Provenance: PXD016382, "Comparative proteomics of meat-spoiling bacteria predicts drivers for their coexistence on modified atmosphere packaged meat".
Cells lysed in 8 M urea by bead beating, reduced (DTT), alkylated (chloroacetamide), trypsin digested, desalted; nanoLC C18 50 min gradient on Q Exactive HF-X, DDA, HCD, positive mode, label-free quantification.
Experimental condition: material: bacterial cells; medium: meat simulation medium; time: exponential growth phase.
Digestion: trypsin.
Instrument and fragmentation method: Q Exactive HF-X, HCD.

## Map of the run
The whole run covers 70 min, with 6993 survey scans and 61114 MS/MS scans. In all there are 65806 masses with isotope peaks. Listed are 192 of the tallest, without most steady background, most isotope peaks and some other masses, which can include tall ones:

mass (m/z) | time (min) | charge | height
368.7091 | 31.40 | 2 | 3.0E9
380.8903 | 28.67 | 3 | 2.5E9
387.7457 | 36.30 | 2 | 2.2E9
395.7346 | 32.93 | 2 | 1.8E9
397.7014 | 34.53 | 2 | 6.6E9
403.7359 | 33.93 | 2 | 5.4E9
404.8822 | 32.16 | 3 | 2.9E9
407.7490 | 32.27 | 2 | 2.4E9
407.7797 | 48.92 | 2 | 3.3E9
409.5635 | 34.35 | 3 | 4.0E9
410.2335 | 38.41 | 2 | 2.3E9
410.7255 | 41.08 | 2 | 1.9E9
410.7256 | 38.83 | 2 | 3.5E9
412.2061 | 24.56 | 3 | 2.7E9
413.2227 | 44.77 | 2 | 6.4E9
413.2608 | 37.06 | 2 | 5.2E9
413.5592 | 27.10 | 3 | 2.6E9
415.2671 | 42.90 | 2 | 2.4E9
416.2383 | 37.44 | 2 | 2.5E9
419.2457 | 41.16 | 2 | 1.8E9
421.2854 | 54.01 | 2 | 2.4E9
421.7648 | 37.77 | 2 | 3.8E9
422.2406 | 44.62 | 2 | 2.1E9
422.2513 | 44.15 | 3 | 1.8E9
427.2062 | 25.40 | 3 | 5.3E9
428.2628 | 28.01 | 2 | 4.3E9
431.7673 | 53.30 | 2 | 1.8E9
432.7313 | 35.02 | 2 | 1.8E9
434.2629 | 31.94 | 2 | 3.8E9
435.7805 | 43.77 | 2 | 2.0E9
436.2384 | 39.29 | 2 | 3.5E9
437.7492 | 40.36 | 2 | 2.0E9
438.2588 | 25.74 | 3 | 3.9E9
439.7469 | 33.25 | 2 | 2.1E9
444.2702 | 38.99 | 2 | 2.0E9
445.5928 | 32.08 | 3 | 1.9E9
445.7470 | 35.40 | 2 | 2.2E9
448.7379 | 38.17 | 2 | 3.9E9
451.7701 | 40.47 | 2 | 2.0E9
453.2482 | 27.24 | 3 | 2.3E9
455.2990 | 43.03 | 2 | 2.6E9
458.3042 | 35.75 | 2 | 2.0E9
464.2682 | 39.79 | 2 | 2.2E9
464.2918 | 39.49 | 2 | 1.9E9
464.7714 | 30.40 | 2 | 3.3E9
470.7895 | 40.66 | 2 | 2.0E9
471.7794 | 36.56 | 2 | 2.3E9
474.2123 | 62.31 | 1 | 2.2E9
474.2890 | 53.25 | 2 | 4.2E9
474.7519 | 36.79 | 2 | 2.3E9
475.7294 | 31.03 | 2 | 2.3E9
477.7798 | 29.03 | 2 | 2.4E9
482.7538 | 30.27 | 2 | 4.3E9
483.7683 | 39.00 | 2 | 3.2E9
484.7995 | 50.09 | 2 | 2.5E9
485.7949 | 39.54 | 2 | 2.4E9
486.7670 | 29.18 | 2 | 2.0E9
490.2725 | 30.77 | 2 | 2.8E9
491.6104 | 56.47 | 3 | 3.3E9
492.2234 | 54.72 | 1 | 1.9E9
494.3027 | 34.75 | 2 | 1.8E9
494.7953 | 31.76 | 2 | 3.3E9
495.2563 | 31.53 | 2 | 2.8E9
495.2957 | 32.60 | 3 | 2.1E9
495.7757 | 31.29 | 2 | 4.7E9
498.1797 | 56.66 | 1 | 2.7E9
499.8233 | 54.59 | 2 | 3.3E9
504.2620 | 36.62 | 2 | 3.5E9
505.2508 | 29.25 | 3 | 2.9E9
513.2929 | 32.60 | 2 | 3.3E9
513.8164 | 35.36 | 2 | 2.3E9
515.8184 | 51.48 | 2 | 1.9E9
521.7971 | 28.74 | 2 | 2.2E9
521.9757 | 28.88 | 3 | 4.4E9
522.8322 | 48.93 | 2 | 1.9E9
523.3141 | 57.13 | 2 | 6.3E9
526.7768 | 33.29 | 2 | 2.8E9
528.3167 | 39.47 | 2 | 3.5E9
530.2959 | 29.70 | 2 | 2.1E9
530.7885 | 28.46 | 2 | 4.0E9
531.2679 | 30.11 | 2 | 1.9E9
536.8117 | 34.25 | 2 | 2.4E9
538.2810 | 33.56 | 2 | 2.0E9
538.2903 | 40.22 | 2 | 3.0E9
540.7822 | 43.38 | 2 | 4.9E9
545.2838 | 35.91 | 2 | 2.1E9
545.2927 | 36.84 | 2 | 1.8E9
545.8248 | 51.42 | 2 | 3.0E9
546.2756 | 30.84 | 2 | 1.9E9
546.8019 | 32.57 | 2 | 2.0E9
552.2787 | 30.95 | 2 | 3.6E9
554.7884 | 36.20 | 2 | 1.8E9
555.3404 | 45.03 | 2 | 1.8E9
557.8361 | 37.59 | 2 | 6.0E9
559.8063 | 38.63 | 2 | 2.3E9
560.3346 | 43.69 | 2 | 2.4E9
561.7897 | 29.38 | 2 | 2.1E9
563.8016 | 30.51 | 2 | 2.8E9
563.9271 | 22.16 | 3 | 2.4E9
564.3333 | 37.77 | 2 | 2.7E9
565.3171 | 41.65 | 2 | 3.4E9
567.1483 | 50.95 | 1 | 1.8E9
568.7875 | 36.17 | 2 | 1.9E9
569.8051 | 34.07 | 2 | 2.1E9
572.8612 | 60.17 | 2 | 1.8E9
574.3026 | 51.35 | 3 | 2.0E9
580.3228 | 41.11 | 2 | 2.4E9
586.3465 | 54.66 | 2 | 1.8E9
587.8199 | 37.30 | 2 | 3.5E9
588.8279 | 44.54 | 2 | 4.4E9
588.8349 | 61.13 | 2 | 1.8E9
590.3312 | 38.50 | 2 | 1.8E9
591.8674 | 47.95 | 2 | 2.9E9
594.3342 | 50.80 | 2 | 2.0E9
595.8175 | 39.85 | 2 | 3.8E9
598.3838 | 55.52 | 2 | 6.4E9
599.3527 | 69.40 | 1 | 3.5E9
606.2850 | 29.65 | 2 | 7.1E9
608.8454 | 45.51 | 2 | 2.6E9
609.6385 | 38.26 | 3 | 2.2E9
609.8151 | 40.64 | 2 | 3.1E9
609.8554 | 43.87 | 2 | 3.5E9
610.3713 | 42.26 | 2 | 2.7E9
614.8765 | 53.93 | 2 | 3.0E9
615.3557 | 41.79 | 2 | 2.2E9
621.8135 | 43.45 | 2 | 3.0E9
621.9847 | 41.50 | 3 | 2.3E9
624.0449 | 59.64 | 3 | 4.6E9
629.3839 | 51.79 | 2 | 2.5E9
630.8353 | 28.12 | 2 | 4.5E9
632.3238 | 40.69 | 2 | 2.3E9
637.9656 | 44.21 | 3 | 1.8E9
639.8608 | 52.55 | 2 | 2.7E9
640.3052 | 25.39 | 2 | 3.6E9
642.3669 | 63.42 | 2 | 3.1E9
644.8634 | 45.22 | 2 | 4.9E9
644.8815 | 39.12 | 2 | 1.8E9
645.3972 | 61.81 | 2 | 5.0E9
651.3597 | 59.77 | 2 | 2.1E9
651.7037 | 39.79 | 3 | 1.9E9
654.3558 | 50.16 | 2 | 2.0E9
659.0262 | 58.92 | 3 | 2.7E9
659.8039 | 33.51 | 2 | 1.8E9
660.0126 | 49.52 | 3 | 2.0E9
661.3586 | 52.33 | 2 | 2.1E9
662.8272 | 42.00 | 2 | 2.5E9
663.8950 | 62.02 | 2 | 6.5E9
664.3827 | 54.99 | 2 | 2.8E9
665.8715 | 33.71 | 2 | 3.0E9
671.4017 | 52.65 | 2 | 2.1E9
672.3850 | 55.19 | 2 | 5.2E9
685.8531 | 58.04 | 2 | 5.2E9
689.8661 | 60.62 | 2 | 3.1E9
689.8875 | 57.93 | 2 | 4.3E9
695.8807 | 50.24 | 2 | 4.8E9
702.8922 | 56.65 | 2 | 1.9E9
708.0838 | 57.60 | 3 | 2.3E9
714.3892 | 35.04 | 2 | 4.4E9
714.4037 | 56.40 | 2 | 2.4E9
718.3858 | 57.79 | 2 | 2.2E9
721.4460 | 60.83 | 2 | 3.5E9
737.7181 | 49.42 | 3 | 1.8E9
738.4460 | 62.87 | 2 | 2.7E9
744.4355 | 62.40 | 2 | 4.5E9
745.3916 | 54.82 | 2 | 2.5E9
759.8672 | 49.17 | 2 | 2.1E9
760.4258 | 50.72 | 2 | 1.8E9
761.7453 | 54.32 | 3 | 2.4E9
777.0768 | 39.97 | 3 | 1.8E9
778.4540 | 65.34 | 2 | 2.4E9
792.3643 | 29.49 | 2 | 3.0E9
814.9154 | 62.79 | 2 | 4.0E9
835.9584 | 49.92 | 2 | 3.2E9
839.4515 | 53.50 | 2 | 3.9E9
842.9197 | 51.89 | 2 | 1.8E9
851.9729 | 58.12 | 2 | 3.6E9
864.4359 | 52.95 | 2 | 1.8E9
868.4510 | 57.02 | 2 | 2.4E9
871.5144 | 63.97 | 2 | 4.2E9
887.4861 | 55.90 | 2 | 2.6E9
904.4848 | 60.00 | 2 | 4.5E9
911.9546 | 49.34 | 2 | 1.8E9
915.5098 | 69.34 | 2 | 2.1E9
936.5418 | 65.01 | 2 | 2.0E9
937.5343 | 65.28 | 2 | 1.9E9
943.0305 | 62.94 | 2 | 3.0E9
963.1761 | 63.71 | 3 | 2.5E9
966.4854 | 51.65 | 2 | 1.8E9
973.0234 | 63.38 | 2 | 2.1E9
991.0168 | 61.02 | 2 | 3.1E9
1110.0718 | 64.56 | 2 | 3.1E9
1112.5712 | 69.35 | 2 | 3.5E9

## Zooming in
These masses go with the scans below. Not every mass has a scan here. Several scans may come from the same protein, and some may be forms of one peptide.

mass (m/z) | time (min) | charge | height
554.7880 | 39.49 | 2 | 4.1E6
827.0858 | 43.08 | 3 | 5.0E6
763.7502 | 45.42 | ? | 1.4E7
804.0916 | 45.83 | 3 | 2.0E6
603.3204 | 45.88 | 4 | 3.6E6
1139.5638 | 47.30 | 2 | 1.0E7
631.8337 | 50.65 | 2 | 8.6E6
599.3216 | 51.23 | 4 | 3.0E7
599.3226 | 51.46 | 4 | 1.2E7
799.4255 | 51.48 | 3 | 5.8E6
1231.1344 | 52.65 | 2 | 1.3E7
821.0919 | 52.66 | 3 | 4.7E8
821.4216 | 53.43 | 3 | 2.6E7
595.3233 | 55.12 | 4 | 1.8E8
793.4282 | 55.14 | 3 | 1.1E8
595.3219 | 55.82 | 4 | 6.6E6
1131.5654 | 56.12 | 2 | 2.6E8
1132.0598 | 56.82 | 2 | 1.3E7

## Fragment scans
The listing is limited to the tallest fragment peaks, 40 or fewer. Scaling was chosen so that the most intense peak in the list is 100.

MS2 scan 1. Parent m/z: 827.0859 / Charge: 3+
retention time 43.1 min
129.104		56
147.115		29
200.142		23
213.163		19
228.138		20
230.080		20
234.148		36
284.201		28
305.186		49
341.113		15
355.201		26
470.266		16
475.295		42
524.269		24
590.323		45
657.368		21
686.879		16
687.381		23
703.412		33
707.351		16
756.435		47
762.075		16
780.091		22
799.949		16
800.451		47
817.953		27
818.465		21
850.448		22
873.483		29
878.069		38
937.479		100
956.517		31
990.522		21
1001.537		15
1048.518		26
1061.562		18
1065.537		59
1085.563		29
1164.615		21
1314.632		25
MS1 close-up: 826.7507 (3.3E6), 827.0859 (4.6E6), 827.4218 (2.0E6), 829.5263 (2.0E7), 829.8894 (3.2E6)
Peak labels: y1 +K = 147.115 | y2 +S = 234.148 | y3 +A = 305.186 | y5 +GL = 475.295 | y6 +D = 590.323 | y7 +I = 703.412 | y8 +M(+15.99) = 850.448 | y9 +S = 937.479 | y10 +Q = 1065.537 | y11 +V = 1164.615 | b2 +AK = 200.142 | b6 = 657.368 | b7 +V = 756.435 | b9 +AE = 956.517 | b10 +E = 1085.563 | b12 +NN(+0.98) = 1314.632 | b13^2 +V = 707.351 | y1-H2O = 129.104 | y9-CH4SO = 873.483 | y10-CH4SO = 1001.537 | y10-NH3 = 1048.518 | y10-H2O^2 = 524.269 | internal QV = 228.138 | internal NN(+0.98) = 230.080
Leading candidate: AKVETQVAEENN(+0.98)VQSM(+15.99)IDGLASK selected as M+1 (45%); alternatively AKVETQVAEEN(+0.98)NVQSM(+15.99)IDGLASK selected as M+1 (40%)

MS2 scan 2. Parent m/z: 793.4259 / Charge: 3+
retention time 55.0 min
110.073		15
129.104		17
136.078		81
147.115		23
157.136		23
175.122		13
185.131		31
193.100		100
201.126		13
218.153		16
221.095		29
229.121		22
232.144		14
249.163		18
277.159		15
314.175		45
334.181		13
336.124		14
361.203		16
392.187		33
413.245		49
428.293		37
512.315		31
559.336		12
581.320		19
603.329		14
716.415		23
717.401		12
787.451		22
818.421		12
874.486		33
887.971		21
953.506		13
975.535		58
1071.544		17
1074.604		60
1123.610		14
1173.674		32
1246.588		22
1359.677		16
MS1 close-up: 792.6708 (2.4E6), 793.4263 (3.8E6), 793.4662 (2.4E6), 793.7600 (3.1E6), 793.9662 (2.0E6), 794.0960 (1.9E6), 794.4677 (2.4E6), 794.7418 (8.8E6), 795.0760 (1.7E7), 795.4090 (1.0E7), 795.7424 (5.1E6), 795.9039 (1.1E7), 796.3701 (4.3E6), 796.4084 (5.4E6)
Peak labels: y1 +K = 147.115 | y2 +A = 218.153 | y4 +PL = 428.293 | y5 +M = 559.336 | y8 +EQH = 953.506 | y10 +GL = 1123.610 | y16^2 = 887.971 | b2 +ID = 229.121 | b3 +Y = 392.187 | b9 = 1071.544 | y1-H2O = 129.104 | a2 = 201.126 | immonium H = 110.073 | immonium Y = 136.078
Leading candidate: IDYIVHQMALAGLEQHMPLAK (99%)

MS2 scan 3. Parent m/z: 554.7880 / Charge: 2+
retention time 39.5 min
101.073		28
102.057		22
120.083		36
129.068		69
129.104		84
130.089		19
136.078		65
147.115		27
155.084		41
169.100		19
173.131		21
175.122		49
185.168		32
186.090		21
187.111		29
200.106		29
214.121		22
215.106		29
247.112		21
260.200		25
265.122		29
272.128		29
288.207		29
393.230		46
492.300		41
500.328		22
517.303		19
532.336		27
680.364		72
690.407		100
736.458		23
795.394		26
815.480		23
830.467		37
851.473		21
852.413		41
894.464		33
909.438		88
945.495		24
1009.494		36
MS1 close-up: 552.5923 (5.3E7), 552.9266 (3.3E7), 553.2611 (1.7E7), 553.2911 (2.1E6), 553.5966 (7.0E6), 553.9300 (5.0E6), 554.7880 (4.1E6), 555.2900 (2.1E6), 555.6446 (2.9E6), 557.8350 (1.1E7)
Peak labels: y1 +K = 147.115 | y8 = 1009.494 | y1-NH3 = 130.089 | a2 = 185.168 | immonium F = 120.083
Leading candidate: VLETFDQEK (90%)

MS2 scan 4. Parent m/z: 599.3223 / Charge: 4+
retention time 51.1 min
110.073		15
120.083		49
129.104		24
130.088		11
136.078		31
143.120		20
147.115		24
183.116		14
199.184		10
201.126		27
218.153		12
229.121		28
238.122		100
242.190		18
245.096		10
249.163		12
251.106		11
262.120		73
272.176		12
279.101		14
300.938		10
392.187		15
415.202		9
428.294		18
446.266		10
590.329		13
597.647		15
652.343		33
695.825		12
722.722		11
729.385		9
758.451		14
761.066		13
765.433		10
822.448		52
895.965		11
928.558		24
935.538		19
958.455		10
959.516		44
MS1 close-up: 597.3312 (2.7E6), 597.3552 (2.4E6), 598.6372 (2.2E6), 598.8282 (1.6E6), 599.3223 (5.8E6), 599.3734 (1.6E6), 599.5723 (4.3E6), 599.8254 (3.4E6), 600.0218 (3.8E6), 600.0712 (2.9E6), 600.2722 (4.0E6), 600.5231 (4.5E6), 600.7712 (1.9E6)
Relative to scan 2, the neutral mass is about 16.00 Da heavier. Shared peaks include scan 2's b2, b3, y1, y2 and y4. Shifted by that mass, divided by the ion's charge: scan 2's y16^2 to 895.965.
Peak labels: y1 +K = 147.115 | y2 +A = 218.153 | y4 +PL = 428.294 | y16^2 = 895.965 | y16^3 = 597.647 | y19^3 +YIV = 722.722 | y20^3 +D = 761.066 | b2 +ID = 229.121 | b3 +Y = 392.187 | y1-H2O = 129.104 | y1-NH3 = 130.088 | a2 = 201.126 | immonium H = 110.073 | immonium Y = 136.078
Leading candidate: IDYIVHQMALAGLEQHM(+15.99)PLAK (55%); alternatively IDYIVHQM(+15.99)ALAGLEQHMPLAK (35%)
Same sequence; the site is what is uncertain.
Probable co-eluting peptide: FNIGISSLM(+15.99)AK [z=2] - b2 = 262.120 | y6 = 652.343 | y7 = 765.433 | y8 = 822.448 | y9 = 935.538

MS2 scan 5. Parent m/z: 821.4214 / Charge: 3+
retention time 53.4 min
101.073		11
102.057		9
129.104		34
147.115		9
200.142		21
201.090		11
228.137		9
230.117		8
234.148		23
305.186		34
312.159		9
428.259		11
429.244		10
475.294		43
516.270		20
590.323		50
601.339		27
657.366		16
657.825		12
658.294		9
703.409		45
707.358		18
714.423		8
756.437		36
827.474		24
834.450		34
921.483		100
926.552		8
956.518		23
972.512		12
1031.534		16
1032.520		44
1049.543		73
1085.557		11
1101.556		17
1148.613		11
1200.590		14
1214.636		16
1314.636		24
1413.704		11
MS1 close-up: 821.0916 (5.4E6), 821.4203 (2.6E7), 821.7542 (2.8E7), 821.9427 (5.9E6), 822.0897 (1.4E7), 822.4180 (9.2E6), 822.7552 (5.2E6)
Peak labels: y1 +K = 147.115 | y2 +S = 234.148 | y3 +A = 305.186 | y5 +GL = 475.294 | y6 +D = 590.323 | y7 +I = 703.409 | y8 +M = 834.450 | y9 +S = 921.483 | y10 +Q = 1049.543 | y11 +V = 1148.613 | b2 +AK = 200.142 | b4 +VE = 428.259 | b6 +TQ = 657.366 | b7 +V = 756.437 | b8 +A = 827.474 | b9 +E = 956.518 | b10 +E = 1085.557 | b11 +N(+0.98) = 1200.590 | b12 +N = 1314.636 | b12^2 = 657.825 | b13 +V = 1413.704 | b13^2 = 707.358 | y1-H2O = 129.104 | y10-H2O = 1031.534 | y10-NH3 = 1032.520 | y10-H2O^2 = 516.270 | internal AE = 201.090 | internal QV = 228.137 | internal TQ = 230.117 | immonium Q = 101.073 | immonium E = 102.057
Leading candidate: AKVETQVAEEN(+0.98)NVQSMIDGLASK (95%)

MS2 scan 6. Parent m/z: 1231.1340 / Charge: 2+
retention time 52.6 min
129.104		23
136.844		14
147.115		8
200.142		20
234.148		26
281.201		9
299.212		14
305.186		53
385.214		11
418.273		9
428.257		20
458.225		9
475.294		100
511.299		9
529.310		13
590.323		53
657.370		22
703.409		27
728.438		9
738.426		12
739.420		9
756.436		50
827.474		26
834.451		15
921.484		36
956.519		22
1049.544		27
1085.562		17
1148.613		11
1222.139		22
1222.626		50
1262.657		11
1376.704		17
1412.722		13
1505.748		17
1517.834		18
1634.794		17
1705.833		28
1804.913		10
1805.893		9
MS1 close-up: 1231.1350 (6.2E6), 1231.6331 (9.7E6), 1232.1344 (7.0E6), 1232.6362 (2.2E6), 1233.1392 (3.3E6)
Relative to scan 5, this peptide measures about 0.99 Da lighter. The peaks in common include scan 5's y3, y5, y6, y7, y8, y9, y10 and y11. Moved by the same mass: that scan's b13 to 1412.722.
Peak labels: y1 +K = 147.115 | y2 +S = 234.148 | y3 +A = 305.186 | y4 +L = 418.273 | y5 +G = 475.294 | y6 +D = 590.323 | y7 +I = 703.409 | y8 +M = 834.451 | y9 +S = 921.484 | y10 +Q = 1049.544 | y11 +V = 1148.613 | y12 +N = 1262.657 | y13 +N = 1376.704 | y14 +E = 1505.748 | y15 +E = 1634.794 | y16 +A = 1705.833 | y17 +V = 1804.913 | b2 +AK = 200.142 | b3 +V = 299.212 | b4 +E = 428.257 | b5 +T = 529.310 | b6 +Q = 657.370 | b7 +V = 756.436 | b8 +A = 827.474 | b9 +E = 956.519 | b10 +E = 1085.562 | b13 +NNV = 1412.722 | y1-H2O = 129.104 | b3-H2O = 281.201 | b5-H2O = 511.299 | b7-H2O = 738.426 | a7 = 728.438 | p-H2O^2 = 1222.139 | p-NH3^2 = 1222.626
Leading candidate: AKVETQVAEENNVQSMIDGLASK (99%)

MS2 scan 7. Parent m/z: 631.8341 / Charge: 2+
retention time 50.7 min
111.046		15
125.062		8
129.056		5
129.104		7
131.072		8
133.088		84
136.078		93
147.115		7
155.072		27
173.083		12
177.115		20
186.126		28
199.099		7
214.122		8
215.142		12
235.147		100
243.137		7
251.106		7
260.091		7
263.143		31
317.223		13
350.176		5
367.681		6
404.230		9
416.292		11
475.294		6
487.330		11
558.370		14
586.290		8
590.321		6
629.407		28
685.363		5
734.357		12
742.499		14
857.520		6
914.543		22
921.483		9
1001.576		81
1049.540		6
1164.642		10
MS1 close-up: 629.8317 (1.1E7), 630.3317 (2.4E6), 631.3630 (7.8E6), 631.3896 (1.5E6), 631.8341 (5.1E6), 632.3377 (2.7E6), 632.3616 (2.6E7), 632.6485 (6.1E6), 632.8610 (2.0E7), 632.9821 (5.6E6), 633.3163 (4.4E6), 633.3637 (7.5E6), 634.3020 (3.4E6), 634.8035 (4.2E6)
Against scan 6, the neutral mass is about 1198.60 Da lighter. Recurring here: that scan's y1, y5, y6, y9 and y10. Shifted by that mass: that scan's b13 to 214.122 (b2 here).
Peak labels: y1 +K = 147.115 | y5 = 475.294 | y6 +D = 590.321 | y9 +SMI = 921.483 | y10 +Q = 1049.540 | b2 +NV = 214.122 | y1-H2O = 129.104 | a2 = 186.126
Leading candidate: NVQSMIDGLASK (85%)

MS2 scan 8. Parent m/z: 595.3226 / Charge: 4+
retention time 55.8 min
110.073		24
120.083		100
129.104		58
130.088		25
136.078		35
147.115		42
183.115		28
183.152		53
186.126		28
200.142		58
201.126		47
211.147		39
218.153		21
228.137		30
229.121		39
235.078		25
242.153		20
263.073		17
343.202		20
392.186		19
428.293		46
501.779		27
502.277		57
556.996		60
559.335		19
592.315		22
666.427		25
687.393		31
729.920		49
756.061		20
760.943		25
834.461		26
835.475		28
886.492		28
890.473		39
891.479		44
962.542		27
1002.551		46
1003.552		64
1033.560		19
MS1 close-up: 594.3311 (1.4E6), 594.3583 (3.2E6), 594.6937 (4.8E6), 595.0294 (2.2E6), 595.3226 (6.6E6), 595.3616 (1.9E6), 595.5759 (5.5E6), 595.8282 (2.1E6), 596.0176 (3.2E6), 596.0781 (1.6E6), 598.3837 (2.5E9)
Same neutral mass as scan 2, at another charge. Shared peaks include scan 2's b2, b3, y1, y2, y4 and y5.
Peak labels: y1 +K = 147.115 | y2 +A = 218.153 | y4 +PL = 428.293 | y5 +M = 559.335 | y16^3 = 592.315 | b2 +ID = 229.121 | b3 +Y = 392.186 | y1-H2O = 129.104 | y1-NH3 = 130.088 | y2-H2O = 200.142 | a2 = 201.126 | internal LAG = 242.153 | immonium H = 110.073 | immonium Y = 136.078
Leading candidate: IDYIVHQMALAGLEQHMPLAK (90%)
Probable co-eluting peptide: IPITIQLPAFSERPAK [z=3] - b2 = 211.147 | b6 = 666.427 | y6 = 687.393 | y7 = 834.461 | y9 = 1002.551

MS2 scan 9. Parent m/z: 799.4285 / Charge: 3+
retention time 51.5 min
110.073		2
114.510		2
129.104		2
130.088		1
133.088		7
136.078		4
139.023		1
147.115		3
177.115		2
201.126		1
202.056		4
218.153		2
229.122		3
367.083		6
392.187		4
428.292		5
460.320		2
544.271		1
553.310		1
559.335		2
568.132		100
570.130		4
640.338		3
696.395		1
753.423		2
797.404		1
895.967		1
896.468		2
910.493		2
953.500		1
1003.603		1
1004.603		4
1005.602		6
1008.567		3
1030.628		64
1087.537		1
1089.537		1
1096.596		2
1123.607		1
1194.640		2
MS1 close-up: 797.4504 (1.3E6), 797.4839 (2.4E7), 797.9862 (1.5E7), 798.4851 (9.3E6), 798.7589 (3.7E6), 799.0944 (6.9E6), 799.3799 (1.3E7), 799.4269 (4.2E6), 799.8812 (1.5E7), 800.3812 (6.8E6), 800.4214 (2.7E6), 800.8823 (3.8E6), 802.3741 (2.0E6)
Peak labels: y1 +K = 147.115 | y2 +A = 218.153 | y4 +PL = 428.292 | y5 +M = 559.335 | y6 +H = 696.395 | y8 +EQ = 953.500 | y10 +GL = 1123.607 | y11 +A = 1194.640 | y16^2 = 895.967 | b2 +ID = 229.122 | b3 +Y = 392.187 | b9 = 1087.537 | b9^2 = 544.271 | y1-H2O = 129.104 | y1-NH3 = 130.088 | a2 = 201.126 | immonium H = 110.073 | immonium Y = 136.078 | y16^2 M+1 = 896.468
Leading candidate: IDYIVHQM(+15.99)ALAGLEQHMPLAK selected as M+2 (85%)

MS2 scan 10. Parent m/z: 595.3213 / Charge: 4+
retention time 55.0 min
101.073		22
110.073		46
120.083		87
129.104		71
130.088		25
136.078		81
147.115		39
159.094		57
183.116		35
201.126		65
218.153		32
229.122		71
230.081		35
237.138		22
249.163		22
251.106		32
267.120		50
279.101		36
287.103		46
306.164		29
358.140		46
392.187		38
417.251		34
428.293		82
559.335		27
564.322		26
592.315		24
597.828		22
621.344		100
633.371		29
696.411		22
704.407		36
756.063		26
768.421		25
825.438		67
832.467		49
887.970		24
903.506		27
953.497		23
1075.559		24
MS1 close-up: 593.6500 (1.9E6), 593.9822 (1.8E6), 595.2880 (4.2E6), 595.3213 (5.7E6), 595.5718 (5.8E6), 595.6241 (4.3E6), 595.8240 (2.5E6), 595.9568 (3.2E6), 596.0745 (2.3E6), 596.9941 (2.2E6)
Same neutral mass as scan 2, in a different charge state and at about the same time. The peaks in common include that scan's b2, b3, y1, y2, y4, y5, y8 and y16^2.
Peak labels: y1 +K = 147.115 | y2 +A = 218.153 | y4 +PL = 428.293 | y5 +M = 559.335 | y8 +EQH = 953.497 | y11^2 +AGL = 597.828 | y16^2 = 887.970 | y16^3 = 592.315 | b2 +ID = 229.122 | b3 +Y = 392.187 | y1-H2O = 129.104 | y1-NH3 = 130.088 | a2 = 201.126 | immonium Q = 101.073 | immonium H = 110.073 | immonium Y = 136.078
Leading candidate: IDYIVHQMALAGLEQHMPLAK (90%)

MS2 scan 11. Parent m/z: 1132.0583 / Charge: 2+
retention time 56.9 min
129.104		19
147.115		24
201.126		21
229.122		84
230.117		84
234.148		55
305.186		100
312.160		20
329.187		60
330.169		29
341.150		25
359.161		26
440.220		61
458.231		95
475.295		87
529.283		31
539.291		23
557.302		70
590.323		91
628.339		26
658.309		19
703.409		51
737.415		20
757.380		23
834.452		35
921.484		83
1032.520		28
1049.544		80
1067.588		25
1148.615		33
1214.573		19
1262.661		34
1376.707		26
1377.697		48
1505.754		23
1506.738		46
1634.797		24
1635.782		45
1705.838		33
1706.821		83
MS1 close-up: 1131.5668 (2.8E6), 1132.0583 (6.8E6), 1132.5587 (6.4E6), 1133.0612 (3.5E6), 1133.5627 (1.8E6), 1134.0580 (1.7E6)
Relative to scan 5, this peptide measures about 199.14 Da lighter. The peaks in common include scan 5's y3, y5, y6, y7, y8, y9, y10 and y11. Moved by the same mass: scan 5's b4 to 229.122 (b2 here), b6 to 458.231 (b4 here), b7 to 557.302 (b5 here), b8 to 628.339 (b6 here), b9 to 757.380 (b7 here).
Peak labels: y1 +K = 147.115 | y2 +S = 234.148 | y3 +A = 305.186 | y5 +GL = 475.295 | y6 +D = 590.323 | y7 +I = 703.409 | y8 +M = 834.452 | y9 +S = 921.484 | y10 +Q = 1049.544 | y11 +V = 1148.615 | y12 +N = 1262.661 | y13 +N(+0.98) = 1377.697 | y14 +E = 1506.738 | y15 +E = 1635.782 | y16 +A = 1706.821 | b2 +VE = 229.122 | b3 +T = 330.169 | b4 +Q = 458.231 | b5 +V = 557.302 | b6 +A = 628.339 | b7 +E = 757.380 | b11 = 1214.573 | y1-H2O = 129.104 | y10-NH3 = 1032.520 | b3-H2O = 312.160 | b4-H2O = 440.220 | b5-H2O = 539.291 | a2 = 201.126 | internal TQ = 230.117 | internal TQV = 329.187 | internal ETQ-H2O = 341.150 | internal ETQ = 359.161
Leading candidate: VETQVAEEN(+0.98)NVQSMIDGLASK (90%)

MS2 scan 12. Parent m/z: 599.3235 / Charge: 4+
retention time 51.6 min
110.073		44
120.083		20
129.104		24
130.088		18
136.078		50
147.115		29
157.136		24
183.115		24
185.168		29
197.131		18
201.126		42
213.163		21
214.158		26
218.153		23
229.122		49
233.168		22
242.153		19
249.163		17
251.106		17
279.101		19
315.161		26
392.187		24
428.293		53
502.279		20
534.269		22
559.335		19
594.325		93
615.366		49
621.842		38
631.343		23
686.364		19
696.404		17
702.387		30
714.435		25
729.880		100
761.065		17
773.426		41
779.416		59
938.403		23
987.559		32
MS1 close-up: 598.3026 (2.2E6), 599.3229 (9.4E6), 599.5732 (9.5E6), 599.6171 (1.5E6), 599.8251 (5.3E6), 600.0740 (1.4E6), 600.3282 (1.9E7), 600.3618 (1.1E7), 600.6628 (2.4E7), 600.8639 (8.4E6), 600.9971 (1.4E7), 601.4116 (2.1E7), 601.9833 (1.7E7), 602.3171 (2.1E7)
Compared with scan 8, the neutral mass is about 16.00 Da heavier. Recurring here: scan 8's b2, b3, y1, y2, y4 and y5.
Peak labels: y1 +K = 147.115 | y2 +A = 218.153 | y4 +PL = 428.293 | y5 +M = 559.335 | y20^3 = 761.065 | b2 +ID = 229.122 | b3 +Y = 392.187 | y1-H2O = 129.104 | y1-NH3 = 130.088 | a2 = 201.126 | internal LAG = 242.153 | immonium H = 110.073 | immonium Y = 136.078
Leading candidate: IDYIVHQM(+15.99)ALAGLEQHMPLAK (90%)

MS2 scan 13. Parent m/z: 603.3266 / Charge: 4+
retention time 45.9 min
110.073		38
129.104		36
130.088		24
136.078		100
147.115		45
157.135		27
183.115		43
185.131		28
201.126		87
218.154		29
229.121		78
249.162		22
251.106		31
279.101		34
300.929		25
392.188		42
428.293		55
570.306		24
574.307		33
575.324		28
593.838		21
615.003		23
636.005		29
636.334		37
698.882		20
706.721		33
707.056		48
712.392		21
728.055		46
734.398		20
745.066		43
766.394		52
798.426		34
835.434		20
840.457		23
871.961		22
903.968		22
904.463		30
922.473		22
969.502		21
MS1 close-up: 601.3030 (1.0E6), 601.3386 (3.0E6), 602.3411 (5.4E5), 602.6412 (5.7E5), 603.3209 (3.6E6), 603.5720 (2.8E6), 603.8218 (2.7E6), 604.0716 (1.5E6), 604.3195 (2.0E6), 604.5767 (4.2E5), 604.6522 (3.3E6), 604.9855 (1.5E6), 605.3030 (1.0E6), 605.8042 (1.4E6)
Compared with scan 12, the neutral mass is about 16.01 Da heavier. Shared peaks include that scan's b2, b3, y1, y2 and y4. Shifted by that mass, divided by the ion's charge: scan 12's y20^3 to 766.394.
Peak labels: y1 +K = 147.115 | y2 +A = 218.154 | y4 +PL = 428.293 | y5 +M(+15.99) = 575.324 | y6 +H = 712.392 | y7 +Q = 840.457 | y8 +E = 969.502 | y10^2 +GL = 570.306 | y15^2 = 835.434 | y16^2 +H = 903.968 | y17^3 +V = 636.005 | y19^3 +YI = 728.055 | y20^3 +D = 766.394 | b2 +ID = 229.121 | b3 +Y = 392.188 | b11^2 = 636.334 | y1-H2O = 129.104 | y1-NH3 = 130.088 | a2 = 201.126 | internal AL-CO = 157.135 | internal AL = 185.131 | internal DY-CO = 251.106 | internal DY = 279.101 | immonium H = 110.073 | immonium Y = 136.078 | y16^2 M+1 = 904.463
Leading candidate: IDYIVHQM(+15.99)ALAGLEQHM(+15.99)PLAK (90%)

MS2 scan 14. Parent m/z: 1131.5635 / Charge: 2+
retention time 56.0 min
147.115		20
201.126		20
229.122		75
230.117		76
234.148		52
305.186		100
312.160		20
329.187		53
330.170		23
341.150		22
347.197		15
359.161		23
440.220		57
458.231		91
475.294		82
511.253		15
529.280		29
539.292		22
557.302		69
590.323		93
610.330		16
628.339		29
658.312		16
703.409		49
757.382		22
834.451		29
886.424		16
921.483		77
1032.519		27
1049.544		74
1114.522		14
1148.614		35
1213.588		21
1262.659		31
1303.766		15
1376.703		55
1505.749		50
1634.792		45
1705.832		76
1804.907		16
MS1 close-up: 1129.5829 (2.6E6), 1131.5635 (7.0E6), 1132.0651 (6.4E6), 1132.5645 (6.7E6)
Relative to scan 11, this peptide measures about 0.99 Da lighter. Shared peaks include that scan's y5, y6, y7, y8, y9, y10, y11 and y12. Moved by the same mass: scan 11's b11 to 1213.588, y13 to 1376.703, y14 to 1505.749, y15 to 1634.792, y16 to 1705.832.
Peak labels: y1 +K = 147.115 | y2 +S = 234.148 | y3 +A = 305.186 | y5 +GL = 475.294 | y6 +D = 590.323 | y7 +I = 703.409 | y8 +M = 834.451 | y9 +S = 921.483 | y10 +Q = 1049.544 | y11 +V = 1148.614 | y12 +N = 1262.659 | y13 +N = 1376.703 | y14 +E = 1505.749 | y15 +E = 1634.792 | y16 +A = 1705.832 | y17 +V = 1804.907 | b2 +VE = 229.122 | b3 +T = 330.170 | b4 +Q = 458.231 | b5 +V = 557.302 | b6 +A = 628.339 | b7 +E = 757.382 | b8 +E = 886.424 | b10 +NN = 1114.522 | b11 +V = 1213.588 | y10-NH3 = 1032.519 | b3-H2O = 312.160 | b4-H2O = 440.220 | b5-H2O = 539.292 | b6-H2O = 610.330 | a2 = 201.126 | internal TQ = 230.117 | internal TQV = 329.187 | internal ETQ-H2O = 341.150 | internal ETQ = 359.161
Leading candidate: VETQVAEENNVQSMIDGLASK (99%)

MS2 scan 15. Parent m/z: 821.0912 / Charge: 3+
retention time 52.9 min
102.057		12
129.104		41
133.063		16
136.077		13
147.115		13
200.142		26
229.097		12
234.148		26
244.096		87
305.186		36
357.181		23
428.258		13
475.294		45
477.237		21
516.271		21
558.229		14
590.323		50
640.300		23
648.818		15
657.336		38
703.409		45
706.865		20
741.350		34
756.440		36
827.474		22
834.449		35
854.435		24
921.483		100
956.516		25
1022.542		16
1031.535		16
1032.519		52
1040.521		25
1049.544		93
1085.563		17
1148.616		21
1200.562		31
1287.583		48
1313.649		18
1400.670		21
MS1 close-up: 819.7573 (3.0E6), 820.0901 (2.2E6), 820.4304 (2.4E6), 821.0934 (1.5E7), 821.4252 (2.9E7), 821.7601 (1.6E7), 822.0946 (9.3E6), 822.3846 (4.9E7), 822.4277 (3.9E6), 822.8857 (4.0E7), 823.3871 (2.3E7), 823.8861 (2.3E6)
Same neutral mass as scan 6, in a different charge state and at about the same time. Shared peaks include scan 6's y3, y5, y6, y7, y8, y9, y10 and y11.
Peak labels: y1 +K = 147.115 | y2 +S = 234.148 | y3 +A = 305.186 | y5 +GL = 475.294 | y6 +D = 590.323 | y7 +I = 703.409 | y8 +M = 834.449 | y9 +S = 921.483 | y10 +Q = 1049.544 | y11 +V = 1148.616 | b2 +AK = 200.142 | b4 +VE = 428.258 | b7 +TQV = 756.440 | b8 +A = 827.474 | b9 +E = 956.516 | b10 +E = 1085.563 | b12 +NN = 1313.649 | b12^2 = 657.336 | b13^2 +V = 706.865 | y1-H2O = 129.104 | y10-H2O = 1031.535 | y10-NH3 = 1032.519 | y10-H2O^2 = 516.271 | b12-NH3^2 = 648.818 | internal NN = 229.097 | internal EN = 244.096 | internal DGLA = 357.181 | immonium E = 102.057
Leading candidate: AKVETQVAEENNVQSMIDGLASK (99%)

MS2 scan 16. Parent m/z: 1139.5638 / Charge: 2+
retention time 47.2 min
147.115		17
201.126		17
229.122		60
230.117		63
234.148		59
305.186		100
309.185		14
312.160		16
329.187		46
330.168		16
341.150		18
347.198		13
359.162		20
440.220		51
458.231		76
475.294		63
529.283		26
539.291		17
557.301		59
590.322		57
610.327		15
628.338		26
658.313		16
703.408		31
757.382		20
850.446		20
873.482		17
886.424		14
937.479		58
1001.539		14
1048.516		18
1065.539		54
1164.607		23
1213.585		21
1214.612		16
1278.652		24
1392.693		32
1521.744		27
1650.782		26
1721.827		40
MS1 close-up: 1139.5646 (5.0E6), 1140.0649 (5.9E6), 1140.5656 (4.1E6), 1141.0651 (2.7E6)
Against scan 14, the neutral mass is about 16.00 Da heavier. Shared peaks include that scan's b8, b11, y1, y2, y3, y5, y6 and y7. Moved by the same mass: that scan's y8 to 850.446, y9 to 937.479, y10 to 1065.539, y11 to 1164.607, y12 to 1278.652.
Peak labels: y1 +K = 147.115 | y2 +S = 234.148 | y3 +A = 305.186 | y5 +GL = 475.294 | y6 +D = 590.322 | y7 +I = 703.408 | y8 +M(+15.99) = 850.446 | y9 +S = 937.479 | y10 +Q = 1065.539 | y11 +V = 1164.607 | y12 +N = 1278.652 | y13 +N = 1392.693 | y14 +E = 1521.744 | y15 +E = 1650.782 | y16 +A = 1721.827 | b2 +VE = 229.122 | b3 +T = 330.168 | b4 +Q = 458.231 | b5 +V = 557.301 | b6 +A = 628.338 | b7 +E = 757.382 | b8 +E = 886.424 | b11 +NNV = 1213.585 | y9-CH4SO = 873.482 | y10-CH4SO = 1001.539 | y10-NH3 = 1048.516 | b3-H2O = 312.160 | b4-H2O = 440.220 | b5-H2O = 539.291 | b6-H2O = 610.327 | a2 = 201.126 | internal TQ = 230.117 | internal TQV = 329.187 | internal ETQ-H2O = 341.150 | internal ETQ = 359.162
Leading candidate: VETQVAEENNVQSM(+15.99)IDGLASK (99%)

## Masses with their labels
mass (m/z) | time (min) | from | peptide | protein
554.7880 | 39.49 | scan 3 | VLETFDQEK | Aldehyde-alcohol dehydrogenase (A0A2R8A1J6)
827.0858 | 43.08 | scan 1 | AKVETQVAEENN(+0.98)VQSM(+15.99)IDGLASK selected as M+1 (uncertain) | Aldehyde-alcohol dehydrogenase (A0A2R8A1J6)
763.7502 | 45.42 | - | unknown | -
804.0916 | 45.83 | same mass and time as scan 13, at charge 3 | IDYIVHQM(+15.99)ALAGLEQHM(+15.99)PLAK | Aldehyde-alcohol dehydrogenase (A0A2R8A1J6)
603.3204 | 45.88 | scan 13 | IDYIVHQM(+15.99)ALAGLEQHM(+15.99)PLAK | Aldehyde-alcohol dehydrogenase (A0A2R8A1J6)
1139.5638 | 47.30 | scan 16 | VETQVAEENNVQSM(+15.99)IDGLASK | Aldehyde-alcohol dehydrogenase (A0A2R8A1J6)
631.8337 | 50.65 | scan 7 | NVQSMIDGLASK | Aldehyde-alcohol dehydrogenase (A0A2R8A1J6)
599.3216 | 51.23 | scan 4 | IDYIVHQMALAGLEQHM(+15.99)PLAK (site uncertain) | Aldehyde-alcohol dehydrogenase (A0A2R8A1J6)
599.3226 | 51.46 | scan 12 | IDYIVHQM(+15.99)ALAGLEQHMPLAK | Aldehyde-alcohol dehydrogenase (A0A2R8A1J6)
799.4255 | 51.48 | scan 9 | IDYIVHQM(+15.99)ALAGLEQHMPLAK selected as M+2 | Aldehyde-alcohol dehydrogenase (A0A2R8A1J6)
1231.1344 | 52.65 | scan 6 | AKVETQVAEENNVQSMIDGLASK | Aldehyde-alcohol dehydrogenase (A0A2R8A1J6)
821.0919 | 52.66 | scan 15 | AKVETQVAEENNVQSMIDGLASK | Aldehyde-alcohol dehydrogenase (A0A2R8A1J6)
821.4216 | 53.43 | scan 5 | AKVETQVAEEN(+0.98)NVQSMIDGLASK | Aldehyde-alcohol dehydrogenase (A0A2R8A1J6)
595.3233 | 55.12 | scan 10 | IDYIVHQMALAGLEQHMPLAK | Aldehyde-alcohol dehydrogenase (A0A2R8A1J6)
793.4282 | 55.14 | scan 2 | IDYIVHQMALAGLEQHMPLAK | Aldehyde-alcohol dehydrogenase (A0A2R8A1J6)
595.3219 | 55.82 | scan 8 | IDYIVHQMALAGLEQHMPLAK | Aldehyde-alcohol dehydrogenase (A0A2R8A1J6)
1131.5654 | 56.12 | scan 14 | VETQVAEENNVQSMIDGLASK | Aldehyde-alcohol dehydrogenase (A0A2R8A1J6)
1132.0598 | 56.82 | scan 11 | VETQVAEEN(+0.98)NVQSMIDGLASK | Aldehyde-alcohol dehydrogenase (A0A2R8A1J6)

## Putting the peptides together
- Scans 1, 2, 3, 4, 5, 6, 7, 8, 9, 10, 11, 12, 13, 14, 15 and 16: 5 peptides of Aldehyde-alcohol dehydrogenase (CKN69_12380, A0A2R8A1J6). These scans cover residues 4-26 and 33-62 of its 867 residues.